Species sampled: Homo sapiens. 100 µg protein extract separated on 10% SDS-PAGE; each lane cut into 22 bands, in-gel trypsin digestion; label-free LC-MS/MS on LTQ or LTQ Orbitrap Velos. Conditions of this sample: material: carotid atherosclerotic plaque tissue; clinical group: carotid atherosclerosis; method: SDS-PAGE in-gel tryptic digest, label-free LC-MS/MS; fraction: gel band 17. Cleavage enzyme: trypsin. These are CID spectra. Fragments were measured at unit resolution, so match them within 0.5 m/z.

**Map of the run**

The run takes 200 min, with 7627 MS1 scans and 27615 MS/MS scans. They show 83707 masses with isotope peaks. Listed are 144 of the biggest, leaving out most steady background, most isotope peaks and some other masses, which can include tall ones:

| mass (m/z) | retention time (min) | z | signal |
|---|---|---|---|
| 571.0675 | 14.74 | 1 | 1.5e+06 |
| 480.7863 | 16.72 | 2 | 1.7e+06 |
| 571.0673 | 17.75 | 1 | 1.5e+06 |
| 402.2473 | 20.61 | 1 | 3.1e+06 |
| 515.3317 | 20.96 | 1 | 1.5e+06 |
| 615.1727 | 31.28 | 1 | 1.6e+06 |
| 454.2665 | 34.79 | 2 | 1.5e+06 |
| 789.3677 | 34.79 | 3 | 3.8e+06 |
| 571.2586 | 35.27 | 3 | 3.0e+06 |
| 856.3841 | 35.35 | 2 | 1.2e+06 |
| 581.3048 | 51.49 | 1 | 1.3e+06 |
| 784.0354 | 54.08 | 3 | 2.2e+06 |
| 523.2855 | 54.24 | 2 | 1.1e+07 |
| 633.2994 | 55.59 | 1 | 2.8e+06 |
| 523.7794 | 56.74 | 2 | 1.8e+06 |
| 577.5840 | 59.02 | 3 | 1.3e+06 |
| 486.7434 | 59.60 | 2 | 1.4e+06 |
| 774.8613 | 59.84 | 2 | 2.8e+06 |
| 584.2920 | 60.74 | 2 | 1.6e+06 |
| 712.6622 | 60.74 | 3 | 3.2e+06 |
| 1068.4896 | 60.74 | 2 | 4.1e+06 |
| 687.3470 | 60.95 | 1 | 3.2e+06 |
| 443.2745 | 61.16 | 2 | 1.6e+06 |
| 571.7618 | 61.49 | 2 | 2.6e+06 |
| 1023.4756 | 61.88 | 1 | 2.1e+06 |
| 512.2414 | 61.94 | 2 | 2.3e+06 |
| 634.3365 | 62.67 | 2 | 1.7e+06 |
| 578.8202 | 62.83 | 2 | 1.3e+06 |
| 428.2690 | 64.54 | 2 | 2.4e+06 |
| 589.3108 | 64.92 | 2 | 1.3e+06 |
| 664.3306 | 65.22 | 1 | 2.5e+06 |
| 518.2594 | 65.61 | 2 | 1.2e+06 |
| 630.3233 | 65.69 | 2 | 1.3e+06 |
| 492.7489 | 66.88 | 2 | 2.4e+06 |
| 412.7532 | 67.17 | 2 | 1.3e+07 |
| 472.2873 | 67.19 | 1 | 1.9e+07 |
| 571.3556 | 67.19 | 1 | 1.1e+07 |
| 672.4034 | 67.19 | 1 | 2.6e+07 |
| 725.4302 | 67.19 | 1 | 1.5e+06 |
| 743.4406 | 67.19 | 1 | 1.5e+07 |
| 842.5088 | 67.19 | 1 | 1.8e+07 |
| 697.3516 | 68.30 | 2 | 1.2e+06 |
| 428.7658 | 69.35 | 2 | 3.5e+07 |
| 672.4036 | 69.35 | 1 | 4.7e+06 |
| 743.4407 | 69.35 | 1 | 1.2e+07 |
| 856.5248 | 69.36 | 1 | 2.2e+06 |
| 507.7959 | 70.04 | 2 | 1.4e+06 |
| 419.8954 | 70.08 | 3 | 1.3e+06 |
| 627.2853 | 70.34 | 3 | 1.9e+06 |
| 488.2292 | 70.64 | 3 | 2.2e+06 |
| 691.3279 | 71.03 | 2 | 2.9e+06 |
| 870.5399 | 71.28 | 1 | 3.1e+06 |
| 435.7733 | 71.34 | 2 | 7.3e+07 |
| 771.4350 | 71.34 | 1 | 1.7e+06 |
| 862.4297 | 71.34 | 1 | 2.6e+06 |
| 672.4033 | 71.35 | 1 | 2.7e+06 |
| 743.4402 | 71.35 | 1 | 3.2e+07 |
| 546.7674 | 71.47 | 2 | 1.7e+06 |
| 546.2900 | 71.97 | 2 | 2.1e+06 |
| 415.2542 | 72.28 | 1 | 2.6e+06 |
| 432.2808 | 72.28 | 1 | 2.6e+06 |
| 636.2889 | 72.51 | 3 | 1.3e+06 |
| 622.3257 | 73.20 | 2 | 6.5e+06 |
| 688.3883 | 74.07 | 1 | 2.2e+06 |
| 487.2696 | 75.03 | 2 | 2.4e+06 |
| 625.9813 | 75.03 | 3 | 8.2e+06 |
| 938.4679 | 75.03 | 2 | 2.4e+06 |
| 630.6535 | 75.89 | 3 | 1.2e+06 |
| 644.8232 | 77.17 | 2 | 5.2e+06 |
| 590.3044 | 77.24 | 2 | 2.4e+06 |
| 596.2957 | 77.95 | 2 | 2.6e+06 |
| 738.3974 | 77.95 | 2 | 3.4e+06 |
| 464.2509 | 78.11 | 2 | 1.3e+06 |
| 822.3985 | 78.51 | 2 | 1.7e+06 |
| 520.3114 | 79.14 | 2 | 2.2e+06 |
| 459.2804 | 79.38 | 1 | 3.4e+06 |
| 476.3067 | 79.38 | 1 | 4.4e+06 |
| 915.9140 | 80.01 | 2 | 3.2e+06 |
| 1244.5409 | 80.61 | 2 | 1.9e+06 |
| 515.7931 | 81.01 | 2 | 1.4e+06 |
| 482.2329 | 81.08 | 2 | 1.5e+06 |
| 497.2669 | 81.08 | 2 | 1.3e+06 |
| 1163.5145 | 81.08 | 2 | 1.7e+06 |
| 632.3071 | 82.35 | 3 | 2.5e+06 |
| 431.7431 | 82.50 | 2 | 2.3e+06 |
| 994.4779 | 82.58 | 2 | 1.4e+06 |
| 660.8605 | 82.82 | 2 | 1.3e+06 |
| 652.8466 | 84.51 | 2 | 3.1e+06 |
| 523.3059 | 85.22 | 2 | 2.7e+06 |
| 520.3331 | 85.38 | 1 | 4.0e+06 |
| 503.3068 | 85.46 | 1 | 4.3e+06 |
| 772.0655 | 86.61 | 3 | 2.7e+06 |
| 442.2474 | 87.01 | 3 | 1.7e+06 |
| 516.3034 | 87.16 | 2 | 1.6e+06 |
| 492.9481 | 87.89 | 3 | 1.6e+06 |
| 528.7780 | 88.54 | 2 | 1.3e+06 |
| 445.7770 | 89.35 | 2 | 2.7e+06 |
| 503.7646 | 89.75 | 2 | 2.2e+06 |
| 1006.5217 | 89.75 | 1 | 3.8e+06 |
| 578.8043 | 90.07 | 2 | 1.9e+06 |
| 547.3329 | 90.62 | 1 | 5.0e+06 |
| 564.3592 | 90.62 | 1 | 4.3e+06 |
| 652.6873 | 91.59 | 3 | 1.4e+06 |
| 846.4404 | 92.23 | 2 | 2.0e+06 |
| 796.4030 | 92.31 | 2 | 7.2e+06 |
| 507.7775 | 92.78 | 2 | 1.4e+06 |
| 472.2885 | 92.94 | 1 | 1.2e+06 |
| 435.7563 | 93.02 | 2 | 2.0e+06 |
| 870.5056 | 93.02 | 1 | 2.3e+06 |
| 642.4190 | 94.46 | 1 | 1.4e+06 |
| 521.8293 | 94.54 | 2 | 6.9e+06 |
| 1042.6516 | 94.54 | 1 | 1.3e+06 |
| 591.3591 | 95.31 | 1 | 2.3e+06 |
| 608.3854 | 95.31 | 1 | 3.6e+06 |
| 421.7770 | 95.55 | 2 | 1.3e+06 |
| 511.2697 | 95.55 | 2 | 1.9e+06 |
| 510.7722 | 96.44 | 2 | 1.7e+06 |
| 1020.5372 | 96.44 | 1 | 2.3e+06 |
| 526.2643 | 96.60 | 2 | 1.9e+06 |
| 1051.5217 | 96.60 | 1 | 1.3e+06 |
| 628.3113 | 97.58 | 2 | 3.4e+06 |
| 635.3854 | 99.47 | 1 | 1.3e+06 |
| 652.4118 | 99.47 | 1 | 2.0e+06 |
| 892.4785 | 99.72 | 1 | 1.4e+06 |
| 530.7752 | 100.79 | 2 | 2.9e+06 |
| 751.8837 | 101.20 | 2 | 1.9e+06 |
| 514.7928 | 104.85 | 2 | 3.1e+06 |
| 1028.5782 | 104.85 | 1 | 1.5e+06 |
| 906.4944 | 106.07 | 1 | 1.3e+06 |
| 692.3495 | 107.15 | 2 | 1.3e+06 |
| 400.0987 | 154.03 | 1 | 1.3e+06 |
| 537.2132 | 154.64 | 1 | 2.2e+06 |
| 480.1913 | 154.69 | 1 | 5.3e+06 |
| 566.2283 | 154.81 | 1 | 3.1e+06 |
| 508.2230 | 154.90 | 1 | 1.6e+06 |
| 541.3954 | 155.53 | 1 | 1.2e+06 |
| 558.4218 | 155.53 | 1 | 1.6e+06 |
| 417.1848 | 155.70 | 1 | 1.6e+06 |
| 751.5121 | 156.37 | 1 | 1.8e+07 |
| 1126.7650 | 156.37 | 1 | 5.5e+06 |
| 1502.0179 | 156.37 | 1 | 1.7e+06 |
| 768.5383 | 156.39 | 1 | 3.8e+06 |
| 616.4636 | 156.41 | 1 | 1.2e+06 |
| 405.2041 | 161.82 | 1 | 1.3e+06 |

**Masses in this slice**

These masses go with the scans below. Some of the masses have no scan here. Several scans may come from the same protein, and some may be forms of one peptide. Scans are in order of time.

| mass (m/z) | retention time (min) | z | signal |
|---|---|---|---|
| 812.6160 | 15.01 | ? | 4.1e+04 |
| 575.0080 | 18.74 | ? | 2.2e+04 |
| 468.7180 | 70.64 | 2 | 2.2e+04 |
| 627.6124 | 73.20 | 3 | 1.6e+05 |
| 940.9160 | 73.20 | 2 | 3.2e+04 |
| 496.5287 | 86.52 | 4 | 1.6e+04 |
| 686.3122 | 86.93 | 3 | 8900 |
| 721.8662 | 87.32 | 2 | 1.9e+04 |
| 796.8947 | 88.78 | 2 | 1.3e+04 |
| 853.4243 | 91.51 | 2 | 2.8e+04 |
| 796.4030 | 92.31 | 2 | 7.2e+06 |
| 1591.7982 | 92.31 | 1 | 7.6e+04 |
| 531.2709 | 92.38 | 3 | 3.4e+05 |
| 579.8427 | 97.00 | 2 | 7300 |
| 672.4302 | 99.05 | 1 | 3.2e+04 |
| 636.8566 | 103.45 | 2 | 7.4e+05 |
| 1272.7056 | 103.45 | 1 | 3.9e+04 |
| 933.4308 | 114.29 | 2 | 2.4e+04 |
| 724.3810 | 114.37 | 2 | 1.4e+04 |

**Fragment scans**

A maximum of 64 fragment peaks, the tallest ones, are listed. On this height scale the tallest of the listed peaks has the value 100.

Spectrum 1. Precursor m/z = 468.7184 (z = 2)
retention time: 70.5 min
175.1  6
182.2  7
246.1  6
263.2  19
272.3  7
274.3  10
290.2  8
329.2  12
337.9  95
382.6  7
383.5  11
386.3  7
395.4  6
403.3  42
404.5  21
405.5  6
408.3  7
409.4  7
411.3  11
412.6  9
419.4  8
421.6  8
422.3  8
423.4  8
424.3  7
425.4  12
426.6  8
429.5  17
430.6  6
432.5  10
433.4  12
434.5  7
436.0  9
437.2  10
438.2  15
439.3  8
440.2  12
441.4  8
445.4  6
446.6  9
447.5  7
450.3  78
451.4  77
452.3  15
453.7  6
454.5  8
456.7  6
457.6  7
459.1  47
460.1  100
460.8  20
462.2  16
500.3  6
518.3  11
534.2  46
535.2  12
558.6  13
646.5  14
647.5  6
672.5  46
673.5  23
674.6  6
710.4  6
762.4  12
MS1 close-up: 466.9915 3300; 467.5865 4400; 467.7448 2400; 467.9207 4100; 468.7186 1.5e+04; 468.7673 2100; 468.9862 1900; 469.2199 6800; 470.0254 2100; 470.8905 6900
Interpreted peaks: 175.1 -> y1 | 272.3 -> b2-18 | 290.2 -> b2 | 403.3 -> y3 | 460.1 -> precursor-18^2+ | 534.2 -> b4 or y4 | 762.4 -> b6
Candidates:
1) (ac)-SC(cam)LMVER - 95%
From: 3',5'-cyclic-AMP phosphodiesterase 7B (PDE7B, Q9NP56)

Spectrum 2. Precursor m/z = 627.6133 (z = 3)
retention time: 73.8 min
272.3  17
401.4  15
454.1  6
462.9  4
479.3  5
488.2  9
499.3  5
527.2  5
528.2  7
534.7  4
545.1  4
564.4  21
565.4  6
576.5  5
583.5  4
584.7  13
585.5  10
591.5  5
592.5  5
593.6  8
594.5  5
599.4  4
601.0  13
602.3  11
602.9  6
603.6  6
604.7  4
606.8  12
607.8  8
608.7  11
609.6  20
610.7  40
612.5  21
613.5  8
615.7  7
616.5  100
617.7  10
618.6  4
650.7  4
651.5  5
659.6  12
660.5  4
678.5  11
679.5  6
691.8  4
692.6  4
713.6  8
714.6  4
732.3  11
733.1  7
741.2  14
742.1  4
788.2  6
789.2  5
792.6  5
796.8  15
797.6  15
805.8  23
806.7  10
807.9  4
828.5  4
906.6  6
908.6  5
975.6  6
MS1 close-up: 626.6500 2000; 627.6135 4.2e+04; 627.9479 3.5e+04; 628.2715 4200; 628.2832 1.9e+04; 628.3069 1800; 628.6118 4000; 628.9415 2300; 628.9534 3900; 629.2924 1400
Interpreted peaks: 272.3 -> y2 | 401.4 -> y3 | 488.2 -> b8^2+ | 499.3 -> b4 | 564.4 -> y4 | 565.4 -> y4 M+1 | 584.7 -> y9^2+ | 593.6 -> b10-18^2+ | 602.3 -> b10^2+ | 612.5 -> b5 | 613.5 -> b5 M+1 | 659.6 -> b11^2+ | 678.5 -> y5 | 679.5 -> y5 M+1 | 713.6 -> b6 | 714.6 -> b6 M+1 | 741.2 -> b12^2+ | 792.6 -> y6 | 805.8 -> b13^2+ | 828.5 -> b7 | 906.6 -> y7 | 975.6 -> b8
Candidates:
1) FDHVITN(deam)M(ox)NNNYEPR - 98%
From: Complement C1q subcomponent subunit B (C1QB, P02746)

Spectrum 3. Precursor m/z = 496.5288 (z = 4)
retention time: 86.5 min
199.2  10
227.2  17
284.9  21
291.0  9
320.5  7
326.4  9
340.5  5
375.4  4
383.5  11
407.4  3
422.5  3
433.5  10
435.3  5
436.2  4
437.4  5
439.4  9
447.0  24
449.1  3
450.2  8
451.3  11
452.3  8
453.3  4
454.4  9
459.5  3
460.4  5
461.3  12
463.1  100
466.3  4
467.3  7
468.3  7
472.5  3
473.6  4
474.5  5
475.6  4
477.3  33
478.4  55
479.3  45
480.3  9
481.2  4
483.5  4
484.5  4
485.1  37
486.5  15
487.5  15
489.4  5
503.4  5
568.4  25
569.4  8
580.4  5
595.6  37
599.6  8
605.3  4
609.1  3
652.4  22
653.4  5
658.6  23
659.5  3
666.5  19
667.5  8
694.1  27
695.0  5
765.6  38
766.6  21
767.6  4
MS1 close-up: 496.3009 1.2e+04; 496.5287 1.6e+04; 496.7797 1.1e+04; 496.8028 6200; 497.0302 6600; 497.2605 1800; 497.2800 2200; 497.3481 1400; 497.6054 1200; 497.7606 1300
Interpreted peaks: none made
Candidates: no reliable match

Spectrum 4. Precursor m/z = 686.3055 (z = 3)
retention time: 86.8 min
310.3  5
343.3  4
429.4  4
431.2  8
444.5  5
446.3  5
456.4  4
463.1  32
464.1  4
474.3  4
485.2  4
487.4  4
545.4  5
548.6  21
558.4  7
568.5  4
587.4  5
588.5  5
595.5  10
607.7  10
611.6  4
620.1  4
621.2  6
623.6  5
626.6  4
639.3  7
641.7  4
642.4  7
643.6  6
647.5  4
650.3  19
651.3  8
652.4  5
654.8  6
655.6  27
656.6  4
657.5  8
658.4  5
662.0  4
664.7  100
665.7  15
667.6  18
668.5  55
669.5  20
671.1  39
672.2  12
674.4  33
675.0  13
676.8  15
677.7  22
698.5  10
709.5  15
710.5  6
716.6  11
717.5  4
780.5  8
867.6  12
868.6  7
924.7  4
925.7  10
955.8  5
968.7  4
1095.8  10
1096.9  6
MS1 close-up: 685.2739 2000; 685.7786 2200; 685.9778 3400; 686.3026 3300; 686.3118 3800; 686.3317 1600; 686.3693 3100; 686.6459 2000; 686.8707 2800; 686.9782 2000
Interpreted peaks: 545.4 -> b9^2+ | 558.4 -> y10^2+ | 671.1 -> y12^2+ | 675.0 -> b12^2+ | 698.5 -> b6-18 | 709.5 -> y6 | 710.5 -> y6 M+1 | 716.6 -> b6 | 717.5 -> b6 M+1 | 780.5 -> y7 | 867.6 -> y8 | 868.6 -> y8 M+1 | 968.7 -> y9
Candidates:
1) EKEDDVPQ(deam)FTSAGENFDK - 85%
From: Cytosol aminopeptidase (LAP3, P28838)

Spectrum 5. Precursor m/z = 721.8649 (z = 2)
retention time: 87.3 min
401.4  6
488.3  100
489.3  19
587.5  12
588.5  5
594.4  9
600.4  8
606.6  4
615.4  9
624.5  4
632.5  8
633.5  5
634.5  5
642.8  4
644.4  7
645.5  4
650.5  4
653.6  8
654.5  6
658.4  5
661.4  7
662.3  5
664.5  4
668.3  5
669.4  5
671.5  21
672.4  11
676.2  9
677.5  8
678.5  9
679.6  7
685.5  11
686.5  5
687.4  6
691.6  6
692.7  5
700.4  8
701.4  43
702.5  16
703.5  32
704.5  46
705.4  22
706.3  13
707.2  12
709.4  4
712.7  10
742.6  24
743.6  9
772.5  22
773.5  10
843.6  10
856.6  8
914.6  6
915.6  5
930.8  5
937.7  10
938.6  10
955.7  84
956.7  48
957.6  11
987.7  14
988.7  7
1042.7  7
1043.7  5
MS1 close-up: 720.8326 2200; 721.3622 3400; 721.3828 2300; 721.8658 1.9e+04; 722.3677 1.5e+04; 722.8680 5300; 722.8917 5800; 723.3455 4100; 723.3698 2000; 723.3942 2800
Interpreted peaks: 401.4 -> b4 | 488.3 -> y6 | 489.3 -> y6 M+1 | 587.5 -> y7 | 588.5 -> y7 M+1 | 600.4 -> b6 | 644.4 -> y8 | 653.6 -> b7-18 | 671.5 -> b7 | 672.4 -> b7 M+1 | 701.4 -> y9 | 702.5 -> y9 M+1 | 742.6 -> b8 | 743.6 -> b8 M+1 | 772.5 -> y10 | 773.5 -> y10 M+1 | 843.6 -> y11 | 856.6 -> b10 | 914.6 -> y12 | 937.7 -> b11-18 | 955.7 -> b11 | 956.7 -> b11 M+1 | 1042.7 -> y13 | 1043.7 -> y13 M+1
Candidates:
1) TSIVQAAAGGVPGGGSN - 99%
From: PDZ and LIM domain protein 7 (PDLIM7, Q9NR12)

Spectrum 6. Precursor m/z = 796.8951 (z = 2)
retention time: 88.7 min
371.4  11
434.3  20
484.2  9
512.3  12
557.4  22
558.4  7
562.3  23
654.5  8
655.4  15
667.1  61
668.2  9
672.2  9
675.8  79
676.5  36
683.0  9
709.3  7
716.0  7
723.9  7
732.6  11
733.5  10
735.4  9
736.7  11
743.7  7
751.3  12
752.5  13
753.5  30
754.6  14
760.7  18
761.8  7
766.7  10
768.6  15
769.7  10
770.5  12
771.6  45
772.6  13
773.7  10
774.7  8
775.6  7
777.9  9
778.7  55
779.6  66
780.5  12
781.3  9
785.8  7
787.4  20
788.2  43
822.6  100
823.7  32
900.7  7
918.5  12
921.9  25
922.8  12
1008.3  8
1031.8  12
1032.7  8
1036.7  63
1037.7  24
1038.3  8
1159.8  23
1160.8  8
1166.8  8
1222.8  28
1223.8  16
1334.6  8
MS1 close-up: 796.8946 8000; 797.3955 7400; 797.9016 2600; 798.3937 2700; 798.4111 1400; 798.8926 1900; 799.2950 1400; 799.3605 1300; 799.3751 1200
Interpreted peaks: 371.4 -> b3 | 434.3 -> y4 | 557.4 -> b5 | 558.4 -> b5 M+1 | 562.3 -> y5 | 654.5 -> b6-18 | 655.4 -> b6-17 | 675.8 -> y12^2+ or y6 | 753.5 -> b7-18 | 754.6 -> b7-18 M+1 | 771.6 -> b7 | 772.6 -> b7 M+1 | 788.2 -> precursor-18^2+ | 822.6 -> y7 | 823.7 -> y7 M+1 | 900.7 -> b8-18 | 918.5 -> b8 | 1031.8 -> b9 | 1032.7 -> b9 M+1 | 1036.7 -> y9 | 1037.7 -> y9 M+1 | 1159.8 -> b10 | 1160.8 -> b10 M+1 | 1222.8 -> y11 | 1223.8 -> y11 M+1
Candidates:
1) LEQGEN(deam)VFLQATDK - 98%
From: Complement C1q subcomponent subunit B (C1QB, P02746)

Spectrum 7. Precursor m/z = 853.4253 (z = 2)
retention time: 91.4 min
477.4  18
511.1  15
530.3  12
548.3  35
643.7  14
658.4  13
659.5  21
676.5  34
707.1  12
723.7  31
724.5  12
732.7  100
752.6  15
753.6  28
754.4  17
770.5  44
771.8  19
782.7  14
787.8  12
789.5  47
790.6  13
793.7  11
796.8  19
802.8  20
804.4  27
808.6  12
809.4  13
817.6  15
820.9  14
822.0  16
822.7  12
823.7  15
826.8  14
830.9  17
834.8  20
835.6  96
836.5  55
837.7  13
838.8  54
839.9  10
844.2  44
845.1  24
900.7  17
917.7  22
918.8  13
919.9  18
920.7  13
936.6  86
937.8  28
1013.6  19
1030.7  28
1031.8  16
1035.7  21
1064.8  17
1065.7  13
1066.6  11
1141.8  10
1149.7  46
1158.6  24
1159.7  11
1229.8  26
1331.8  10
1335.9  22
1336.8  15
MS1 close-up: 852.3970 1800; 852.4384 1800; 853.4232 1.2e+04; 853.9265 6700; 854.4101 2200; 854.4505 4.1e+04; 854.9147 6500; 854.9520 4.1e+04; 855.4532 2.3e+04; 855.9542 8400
Interpreted peaks: 477.4 -> y4 | 548.3 -> y5 | 659.5 -> y6-17 or y12-18^2+ | 676.5 -> y6 | 732.7 -> y13^2+ | 752.6 -> b7-18 | 770.5 -> b7 | 789.5 -> y7 | 790.6 -> y7 M+1 | 844.2 -> precursor-18^2+ | 900.7 -> b8-17 | 917.7 -> b8 | 918.8 -> b8 M+1 | 936.6 -> y8 | 937.8 -> y8 M+1 | 1013.6 -> b9-17 | 1030.7 -> b9 | 1031.8 -> b9 M+1 | 1035.7 -> y9 | 1141.8 -> b10-17 | 1149.7 -> y10 | 1158.6 -> b10 | 1159.7 -> b10 M+1 | 1229.8 -> b11 | 1335.9 -> y12 | 1336.8 -> y12 M+1
Candidates:
1) LEQGENVFLQATDKN - 99%
From: Complement C1q subcomponent subunit B (C1QB, P02746)

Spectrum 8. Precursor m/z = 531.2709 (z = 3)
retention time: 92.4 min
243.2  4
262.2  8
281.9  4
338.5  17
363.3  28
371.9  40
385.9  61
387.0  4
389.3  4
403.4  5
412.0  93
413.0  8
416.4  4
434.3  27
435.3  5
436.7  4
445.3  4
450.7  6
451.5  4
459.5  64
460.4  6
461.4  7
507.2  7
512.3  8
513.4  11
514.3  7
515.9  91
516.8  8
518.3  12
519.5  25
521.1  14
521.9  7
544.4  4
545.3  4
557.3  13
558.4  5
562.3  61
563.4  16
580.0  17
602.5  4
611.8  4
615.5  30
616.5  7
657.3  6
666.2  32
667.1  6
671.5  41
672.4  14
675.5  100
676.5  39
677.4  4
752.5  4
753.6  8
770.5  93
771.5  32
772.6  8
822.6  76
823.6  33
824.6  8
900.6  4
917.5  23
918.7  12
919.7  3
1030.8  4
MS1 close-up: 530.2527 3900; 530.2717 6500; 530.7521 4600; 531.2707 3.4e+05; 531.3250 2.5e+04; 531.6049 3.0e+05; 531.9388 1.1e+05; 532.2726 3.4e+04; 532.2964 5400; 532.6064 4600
Compared with scan 6, this peptide measures about 0.98 Da lighter. The peaks in common include scan 6's b5, y4, y5 and y7.
Interpreted peaks: 243.2 -> b2 | 262.2 -> y2 | 281.9 -> y5^2+ | 338.5 -> y6^2+ | 363.3 -> y3 | 385.9 -> b7^2+ | 412.0 -> y7^2+ | 416.4 -> y4-18 | 434.3 -> y4 | 435.3 -> y4 M+1 | 459.5 -> b8^2+ | 461.4 -> y8^2+ | 515.9 -> b9^2+ | 518.3 -> y9^2+ | 544.4 -> y5-18 | 557.3 -> b5 | 558.4 -> b5 M+1 | 562.3 -> y5 | 563.4 -> y5 M+1 | 580.0 -> b10^2+ | 602.5 -> y11-18^2+ | 615.5 -> b11^2+ | 666.2 -> b12^2+ | 671.5 -> b6 | 672.4 -> b6 M+1 | 675.5 -> y6 | 676.5 -> y6 M+1 | 752.5 -> b7-18 | 770.5 -> b7 | 771.5 -> b7 M+1 | 822.6 -> y7 | 823.6 -> y7 M+1 | 900.6 -> b8-17 | 917.5 -> b8 | 918.7 -> b8 M+1
Candidates:
1) LEQGENVFLQATDK - 99%
From: Complement C1q subcomponent subunit B (C1QB, P02746)

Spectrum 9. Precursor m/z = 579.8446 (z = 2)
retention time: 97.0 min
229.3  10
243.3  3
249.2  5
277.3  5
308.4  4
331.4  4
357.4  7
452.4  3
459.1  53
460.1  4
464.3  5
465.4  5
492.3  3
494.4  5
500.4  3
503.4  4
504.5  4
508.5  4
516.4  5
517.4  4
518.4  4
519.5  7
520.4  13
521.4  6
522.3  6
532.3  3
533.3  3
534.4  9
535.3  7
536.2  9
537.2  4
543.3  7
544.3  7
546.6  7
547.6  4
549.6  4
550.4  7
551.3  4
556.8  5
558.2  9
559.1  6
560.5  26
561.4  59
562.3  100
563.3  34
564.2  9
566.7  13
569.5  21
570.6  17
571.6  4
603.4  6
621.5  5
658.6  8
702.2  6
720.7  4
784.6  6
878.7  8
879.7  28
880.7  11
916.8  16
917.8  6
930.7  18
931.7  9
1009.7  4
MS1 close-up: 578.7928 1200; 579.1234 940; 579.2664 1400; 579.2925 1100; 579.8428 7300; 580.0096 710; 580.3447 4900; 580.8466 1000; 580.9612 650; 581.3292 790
Interpreted peaks: 229.3 -> y2 | 243.3 -> b2 | 357.4 -> y3 | 459.1 -> y8^2+ | 503.4 -> y4-17 | 520.4 -> y4 | 521.4 -> y4 M+1 | 621.5 -> b6-18 | 720.7 -> y6 | 784.6 -> b7-18 | 916.8 -> y8 | 917.8 -> y8 M+1 | 930.7 -> b8 | 931.7 -> b8 M+1 | 1009.7 -> b9-18
Candidates:
1) EIPVTVYKPI - 95%
From: a variant or close relative of Periostin (POSTN, Q15063)

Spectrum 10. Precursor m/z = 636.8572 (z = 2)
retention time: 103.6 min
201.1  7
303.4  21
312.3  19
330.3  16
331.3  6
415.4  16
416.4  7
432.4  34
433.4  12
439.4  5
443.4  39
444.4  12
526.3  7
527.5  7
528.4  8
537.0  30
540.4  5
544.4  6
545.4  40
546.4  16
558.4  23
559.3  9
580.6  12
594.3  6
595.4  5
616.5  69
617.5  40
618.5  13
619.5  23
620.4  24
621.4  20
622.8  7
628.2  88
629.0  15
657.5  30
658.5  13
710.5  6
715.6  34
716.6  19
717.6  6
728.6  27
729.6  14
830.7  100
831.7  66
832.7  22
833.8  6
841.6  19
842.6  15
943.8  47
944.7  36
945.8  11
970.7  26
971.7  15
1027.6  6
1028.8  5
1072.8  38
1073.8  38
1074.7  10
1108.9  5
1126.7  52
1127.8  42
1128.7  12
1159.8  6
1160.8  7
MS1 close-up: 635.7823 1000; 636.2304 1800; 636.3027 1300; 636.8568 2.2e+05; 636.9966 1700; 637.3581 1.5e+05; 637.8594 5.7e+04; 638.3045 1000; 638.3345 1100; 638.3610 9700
Interpreted peaks: 201.1 -> b2 | 303.4 -> y3 | 312.3 -> b3-18 | 330.3 -> b3 | 415.4 -> a4 or y4-17 | 432.4 -> y4 | 433.4 -> y4 M+1 | 443.4 -> b4 | 444.4 -> b4 M+1 | 527.5 -> y5-18 | 528.4 -> y5-17 | 537.0 -> y10^2+ | 540.4 -> b5-18 | 545.4 -> y5 | 546.4 -> y5 M+1 | 558.4 -> b5 | 559.3 -> b5 M+1 | 580.6 -> y11^2+ | 616.5 -> y6 | 628.2 -> precursor-18^2+ | 657.5 -> b6 | 658.5 -> b6 M+1 | 710.5 -> b7-18 | 715.6 -> y7 | 716.6 -> y7 M+1 | 728.6 -> b7 | 729.6 -> b7 M+1 | 830.7 -> y8 | 831.7 -> y8 M+1 | 841.6 -> b8 | 943.8 -> y9 | 944.7 -> y9 M+1 | 970.7 -> b9 | 971.7 -> b9 M+1 | 1027.6 -> b10 | 1072.8 -> y10 | 1126.7 -> b11 | 1127.8 -> b11 M+1 | 1159.8 -> y11
Candidates:
1) LSEIDVALEGVK - 99%
From: EF-hand domain-containing protein D1 (EFHD1, Q9BUP0)

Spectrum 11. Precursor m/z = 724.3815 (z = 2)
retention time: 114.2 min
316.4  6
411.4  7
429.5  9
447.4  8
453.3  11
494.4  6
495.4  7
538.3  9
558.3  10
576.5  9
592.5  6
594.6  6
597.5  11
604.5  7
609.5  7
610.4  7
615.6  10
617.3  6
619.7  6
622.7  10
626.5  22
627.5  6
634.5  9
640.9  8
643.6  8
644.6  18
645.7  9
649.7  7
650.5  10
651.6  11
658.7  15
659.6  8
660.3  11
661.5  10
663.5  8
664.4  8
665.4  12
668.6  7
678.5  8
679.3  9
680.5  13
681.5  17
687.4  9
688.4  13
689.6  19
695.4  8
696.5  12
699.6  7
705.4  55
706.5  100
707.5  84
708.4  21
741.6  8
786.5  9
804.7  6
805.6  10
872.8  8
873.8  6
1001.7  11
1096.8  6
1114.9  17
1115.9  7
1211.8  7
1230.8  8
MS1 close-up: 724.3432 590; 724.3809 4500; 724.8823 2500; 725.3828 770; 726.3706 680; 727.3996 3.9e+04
Interpreted peaks: 316.4 -> y3-18 | 429.5 -> y4-18 | 447.4 -> y4 | 576.5 -> y5 | 615.6 -> b11^2+ | 626.5 -> b6-18 | 644.6 -> b6 | 645.7 -> b6 M+1 | 660.3 -> y12^2+ | 689.6 -> y6 | 741.6 -> b7-18 | 786.5 -> y7-18 | 804.7 -> y7 | 872.8 -> b8 | 1001.7 -> b9 | 1096.8 -> b10-18 | 1114.9 -> b10 | 1115.9 -> b10 M+1 | 1211.8 -> b11-18
Candidates:
1) EKVSSIDLEIDSL - 99%
From: Zyxin (ZYX, Q15942)

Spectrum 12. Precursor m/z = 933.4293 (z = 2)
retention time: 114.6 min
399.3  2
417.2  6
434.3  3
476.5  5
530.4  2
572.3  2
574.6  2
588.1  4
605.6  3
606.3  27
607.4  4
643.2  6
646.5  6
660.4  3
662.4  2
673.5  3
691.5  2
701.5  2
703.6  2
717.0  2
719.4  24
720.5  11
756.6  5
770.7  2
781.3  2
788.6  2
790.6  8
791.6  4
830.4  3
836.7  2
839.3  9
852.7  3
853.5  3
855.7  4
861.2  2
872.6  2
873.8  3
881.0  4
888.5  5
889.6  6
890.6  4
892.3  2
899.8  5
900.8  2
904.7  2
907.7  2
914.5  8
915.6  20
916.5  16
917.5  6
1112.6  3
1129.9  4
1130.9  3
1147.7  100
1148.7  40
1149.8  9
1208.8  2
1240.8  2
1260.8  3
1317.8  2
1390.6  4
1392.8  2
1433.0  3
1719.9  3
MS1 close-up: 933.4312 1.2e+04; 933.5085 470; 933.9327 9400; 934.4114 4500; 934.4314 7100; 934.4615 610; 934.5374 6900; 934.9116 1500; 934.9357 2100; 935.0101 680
Interpreted peaks: 417.2 -> b3-17 | 434.3 -> b3 | 476.5 -> y4 | 572.3 -> y5-17 | 574.6 -> y11^2+ | 606.3 -> b5 | 607.4 -> b5 M+1 | 646.5 -> y6 | 691.5 -> a6 | 701.5 -> b6-18 | 719.4 -> b6 | 720.5 -> b6 M+1 | 790.6 -> y8 | 791.6 -> y8 M+1 | 839.3 -> y16^2+ | 1147.7 -> y11 | 1148.7 -> y11 M+1 | 1260.8 -> y12 | 1390.6 -> b13 | 1719.9 -> b16
Candidates:
1) (ac)-M(ox)DEDGLPLM(ox)GSGIDLTK - 99%
From: WASH complex subunit 3 (WASHC3, Q9Y3C0)

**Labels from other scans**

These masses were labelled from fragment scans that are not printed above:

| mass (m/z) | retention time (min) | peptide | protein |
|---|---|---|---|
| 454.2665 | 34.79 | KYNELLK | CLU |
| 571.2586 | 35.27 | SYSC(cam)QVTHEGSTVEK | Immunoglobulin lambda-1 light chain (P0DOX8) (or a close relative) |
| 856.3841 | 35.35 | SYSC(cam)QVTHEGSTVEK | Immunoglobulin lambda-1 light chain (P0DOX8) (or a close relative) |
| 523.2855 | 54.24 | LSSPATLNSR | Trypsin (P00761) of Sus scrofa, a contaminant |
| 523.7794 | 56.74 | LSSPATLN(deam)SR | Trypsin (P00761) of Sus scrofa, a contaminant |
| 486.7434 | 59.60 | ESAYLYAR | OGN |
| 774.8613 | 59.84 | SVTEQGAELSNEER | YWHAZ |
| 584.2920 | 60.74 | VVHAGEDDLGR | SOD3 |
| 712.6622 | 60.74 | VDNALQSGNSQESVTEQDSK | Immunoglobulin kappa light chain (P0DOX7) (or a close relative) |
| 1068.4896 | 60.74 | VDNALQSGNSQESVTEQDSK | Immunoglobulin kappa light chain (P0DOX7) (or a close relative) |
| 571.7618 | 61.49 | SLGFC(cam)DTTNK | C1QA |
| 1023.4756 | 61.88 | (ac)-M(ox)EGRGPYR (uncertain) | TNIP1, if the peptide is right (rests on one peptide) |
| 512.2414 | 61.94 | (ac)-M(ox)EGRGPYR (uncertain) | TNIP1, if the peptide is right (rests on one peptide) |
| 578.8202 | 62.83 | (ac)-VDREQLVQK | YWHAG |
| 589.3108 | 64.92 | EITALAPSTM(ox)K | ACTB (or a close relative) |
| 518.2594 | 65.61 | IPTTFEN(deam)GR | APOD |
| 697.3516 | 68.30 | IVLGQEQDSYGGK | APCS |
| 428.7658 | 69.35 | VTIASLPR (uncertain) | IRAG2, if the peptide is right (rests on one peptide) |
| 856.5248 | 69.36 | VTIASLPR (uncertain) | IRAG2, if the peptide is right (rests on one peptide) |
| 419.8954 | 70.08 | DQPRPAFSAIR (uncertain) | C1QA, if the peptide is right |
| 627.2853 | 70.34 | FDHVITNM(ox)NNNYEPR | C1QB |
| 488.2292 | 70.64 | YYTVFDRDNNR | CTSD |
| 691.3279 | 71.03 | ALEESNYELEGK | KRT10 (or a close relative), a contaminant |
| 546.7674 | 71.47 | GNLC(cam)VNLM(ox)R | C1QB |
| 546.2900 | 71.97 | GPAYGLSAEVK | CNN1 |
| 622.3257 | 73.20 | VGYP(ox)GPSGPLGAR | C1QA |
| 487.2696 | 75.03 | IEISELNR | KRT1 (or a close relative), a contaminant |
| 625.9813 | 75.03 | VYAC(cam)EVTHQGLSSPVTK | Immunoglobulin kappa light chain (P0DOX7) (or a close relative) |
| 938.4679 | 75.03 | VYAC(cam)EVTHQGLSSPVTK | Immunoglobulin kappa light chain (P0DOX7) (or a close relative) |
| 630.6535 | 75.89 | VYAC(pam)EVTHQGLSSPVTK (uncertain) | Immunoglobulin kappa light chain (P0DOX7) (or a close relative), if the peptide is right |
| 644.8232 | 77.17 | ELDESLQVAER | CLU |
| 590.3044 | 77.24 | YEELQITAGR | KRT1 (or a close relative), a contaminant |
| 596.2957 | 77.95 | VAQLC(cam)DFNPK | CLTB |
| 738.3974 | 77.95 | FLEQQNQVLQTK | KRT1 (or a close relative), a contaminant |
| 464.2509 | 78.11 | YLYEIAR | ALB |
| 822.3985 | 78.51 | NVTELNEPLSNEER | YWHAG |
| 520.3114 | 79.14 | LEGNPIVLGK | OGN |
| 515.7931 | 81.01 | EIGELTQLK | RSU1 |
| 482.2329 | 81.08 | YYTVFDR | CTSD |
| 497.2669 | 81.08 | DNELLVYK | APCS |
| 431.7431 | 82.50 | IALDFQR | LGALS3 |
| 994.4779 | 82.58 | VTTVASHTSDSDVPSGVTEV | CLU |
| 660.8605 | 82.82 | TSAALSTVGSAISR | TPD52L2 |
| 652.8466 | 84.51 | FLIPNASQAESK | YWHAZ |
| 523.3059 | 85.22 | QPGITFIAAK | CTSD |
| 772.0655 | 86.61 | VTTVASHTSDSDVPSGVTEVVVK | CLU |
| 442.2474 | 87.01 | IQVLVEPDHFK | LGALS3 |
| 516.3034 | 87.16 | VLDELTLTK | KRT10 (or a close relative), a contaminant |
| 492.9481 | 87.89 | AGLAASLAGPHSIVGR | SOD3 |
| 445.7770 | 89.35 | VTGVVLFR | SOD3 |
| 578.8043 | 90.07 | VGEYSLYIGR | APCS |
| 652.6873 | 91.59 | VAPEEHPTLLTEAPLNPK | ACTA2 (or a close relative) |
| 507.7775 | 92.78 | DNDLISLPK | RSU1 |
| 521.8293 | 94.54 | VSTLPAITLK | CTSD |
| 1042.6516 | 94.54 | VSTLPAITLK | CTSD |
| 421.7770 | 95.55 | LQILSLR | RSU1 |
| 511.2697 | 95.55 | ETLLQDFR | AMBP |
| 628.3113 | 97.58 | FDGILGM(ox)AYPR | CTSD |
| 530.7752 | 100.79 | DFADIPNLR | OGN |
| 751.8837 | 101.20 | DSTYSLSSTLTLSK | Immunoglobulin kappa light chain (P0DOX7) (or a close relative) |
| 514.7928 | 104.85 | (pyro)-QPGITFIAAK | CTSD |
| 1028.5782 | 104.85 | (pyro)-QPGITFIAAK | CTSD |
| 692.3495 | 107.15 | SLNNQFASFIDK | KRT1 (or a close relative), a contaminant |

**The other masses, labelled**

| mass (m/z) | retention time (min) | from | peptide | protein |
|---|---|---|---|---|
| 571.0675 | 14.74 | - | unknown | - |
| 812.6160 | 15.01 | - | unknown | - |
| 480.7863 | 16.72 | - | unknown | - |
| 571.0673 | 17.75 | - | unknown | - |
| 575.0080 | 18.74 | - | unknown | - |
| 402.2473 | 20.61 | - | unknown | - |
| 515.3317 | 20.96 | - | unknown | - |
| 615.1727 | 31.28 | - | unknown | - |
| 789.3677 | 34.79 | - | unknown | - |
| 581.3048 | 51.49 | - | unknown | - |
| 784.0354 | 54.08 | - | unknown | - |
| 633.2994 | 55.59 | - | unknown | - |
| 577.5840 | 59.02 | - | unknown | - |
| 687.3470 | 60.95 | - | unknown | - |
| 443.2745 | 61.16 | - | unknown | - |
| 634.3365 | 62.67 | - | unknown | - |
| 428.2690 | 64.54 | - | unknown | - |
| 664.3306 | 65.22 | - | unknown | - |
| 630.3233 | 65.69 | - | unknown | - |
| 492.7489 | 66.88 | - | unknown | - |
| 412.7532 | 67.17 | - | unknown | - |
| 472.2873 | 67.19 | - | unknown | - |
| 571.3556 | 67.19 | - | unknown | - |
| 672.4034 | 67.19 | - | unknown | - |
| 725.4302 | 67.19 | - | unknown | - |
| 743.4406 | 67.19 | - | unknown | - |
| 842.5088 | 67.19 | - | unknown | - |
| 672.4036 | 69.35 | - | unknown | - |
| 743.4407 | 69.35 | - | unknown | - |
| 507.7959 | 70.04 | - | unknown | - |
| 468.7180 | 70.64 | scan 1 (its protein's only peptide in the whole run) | (ac)-SC(cam)LMVER | PDE7B (rests on one peptide) |
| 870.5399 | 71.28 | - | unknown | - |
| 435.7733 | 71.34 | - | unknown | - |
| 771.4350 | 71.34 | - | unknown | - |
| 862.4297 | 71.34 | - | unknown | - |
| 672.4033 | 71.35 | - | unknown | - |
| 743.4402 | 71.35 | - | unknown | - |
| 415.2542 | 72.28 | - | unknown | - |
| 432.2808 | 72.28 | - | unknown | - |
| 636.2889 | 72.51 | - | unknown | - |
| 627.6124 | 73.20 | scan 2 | FDHVITN(deam)M(ox)NNNYEPR | C1QB |
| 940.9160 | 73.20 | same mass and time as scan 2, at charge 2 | FDHVITN(deam)M(ox)NNNYEPR | C1QB |
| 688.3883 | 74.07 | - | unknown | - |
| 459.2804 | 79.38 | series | likely an ethoxylated polymer, one of a series with steps of C2H4O | - |
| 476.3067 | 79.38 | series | likely an ethoxylated polymer, one of a series with steps of C2H4O | - |
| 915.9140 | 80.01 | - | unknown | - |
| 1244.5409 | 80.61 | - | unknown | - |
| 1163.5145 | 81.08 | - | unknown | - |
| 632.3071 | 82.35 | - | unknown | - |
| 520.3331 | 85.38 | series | likely an ethoxylated polymer, one of a series with steps of C2H4O | - |
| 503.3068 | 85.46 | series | likely an ethoxylated polymer, one of a series with steps of C2H4O | - |
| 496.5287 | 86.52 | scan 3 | unknown | - |
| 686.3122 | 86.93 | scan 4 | EKEDDVPQ(deam)FTSAGENFDK | LAP3 |
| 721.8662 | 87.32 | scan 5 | TSIVQAAAGGVPGGGSN | PDLIM7 |
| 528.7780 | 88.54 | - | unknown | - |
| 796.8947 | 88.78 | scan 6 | LEQGEN(deam)VFLQATDK | C1QB |
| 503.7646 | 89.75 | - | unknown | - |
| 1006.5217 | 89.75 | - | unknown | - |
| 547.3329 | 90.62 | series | likely an ethoxylated polymer, one of a series with steps of C2H4O | - |
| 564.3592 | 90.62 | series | likely an ethoxylated polymer, one of a series with steps of C2H4O | - |
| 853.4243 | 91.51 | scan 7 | LEQGENVFLQATDKN | C1QB |
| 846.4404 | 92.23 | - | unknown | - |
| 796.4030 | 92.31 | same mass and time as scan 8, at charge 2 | LEQGENVFLQATDK | C1QB |
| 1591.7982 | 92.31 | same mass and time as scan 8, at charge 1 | LEQGENVFLQATDK | C1QB |
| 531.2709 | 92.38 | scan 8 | LEQGENVFLQATDK | C1QB |
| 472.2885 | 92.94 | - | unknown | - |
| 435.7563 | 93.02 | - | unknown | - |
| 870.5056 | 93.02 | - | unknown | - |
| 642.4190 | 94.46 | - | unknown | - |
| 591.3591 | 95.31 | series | likely an ethoxylated polymer, one of a series with steps of C2H4O | - |
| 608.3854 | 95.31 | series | likely an ethoxylated polymer, one of a series with steps of C2H4O | - |
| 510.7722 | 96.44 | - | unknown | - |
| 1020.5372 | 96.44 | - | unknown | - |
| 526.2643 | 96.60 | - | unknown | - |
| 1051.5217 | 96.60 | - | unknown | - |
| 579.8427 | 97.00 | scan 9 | EIPVTVYKPI | a variant or close relative of POSTN |
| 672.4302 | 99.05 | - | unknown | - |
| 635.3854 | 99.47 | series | likely an ethoxylated polymer, one of a series with steps of C2H4O | - |
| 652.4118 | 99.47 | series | likely an ethoxylated polymer, one of a series with steps of C2H4O | - |
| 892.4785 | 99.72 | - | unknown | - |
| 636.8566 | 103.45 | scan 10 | LSEIDVALEGVK | EFHD1 |
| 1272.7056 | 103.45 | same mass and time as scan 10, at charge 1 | LSEIDVALEGVK | EFHD1 |
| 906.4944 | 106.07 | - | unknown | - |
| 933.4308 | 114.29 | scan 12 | (ac)-M(ox)DEDGLPLM(ox)GSGIDLTK | WASHC3 |
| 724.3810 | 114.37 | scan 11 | EKVSSIDLEIDSL | ZYX |
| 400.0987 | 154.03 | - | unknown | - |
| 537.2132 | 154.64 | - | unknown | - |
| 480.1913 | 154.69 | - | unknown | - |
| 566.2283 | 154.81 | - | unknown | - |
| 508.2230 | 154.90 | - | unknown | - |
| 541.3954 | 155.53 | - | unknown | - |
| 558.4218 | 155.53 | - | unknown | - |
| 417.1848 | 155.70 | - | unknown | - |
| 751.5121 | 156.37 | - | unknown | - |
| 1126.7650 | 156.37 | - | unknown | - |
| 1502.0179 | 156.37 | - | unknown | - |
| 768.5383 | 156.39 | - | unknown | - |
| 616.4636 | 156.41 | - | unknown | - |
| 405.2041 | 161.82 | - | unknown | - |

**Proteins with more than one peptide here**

- Scans 2, 6, 7 and 8: 3 peptides of Complement C1q subcomponent subunit B (C1QB, P02746). These scans cover residues 142-156 and 216-230 of its 253 residues.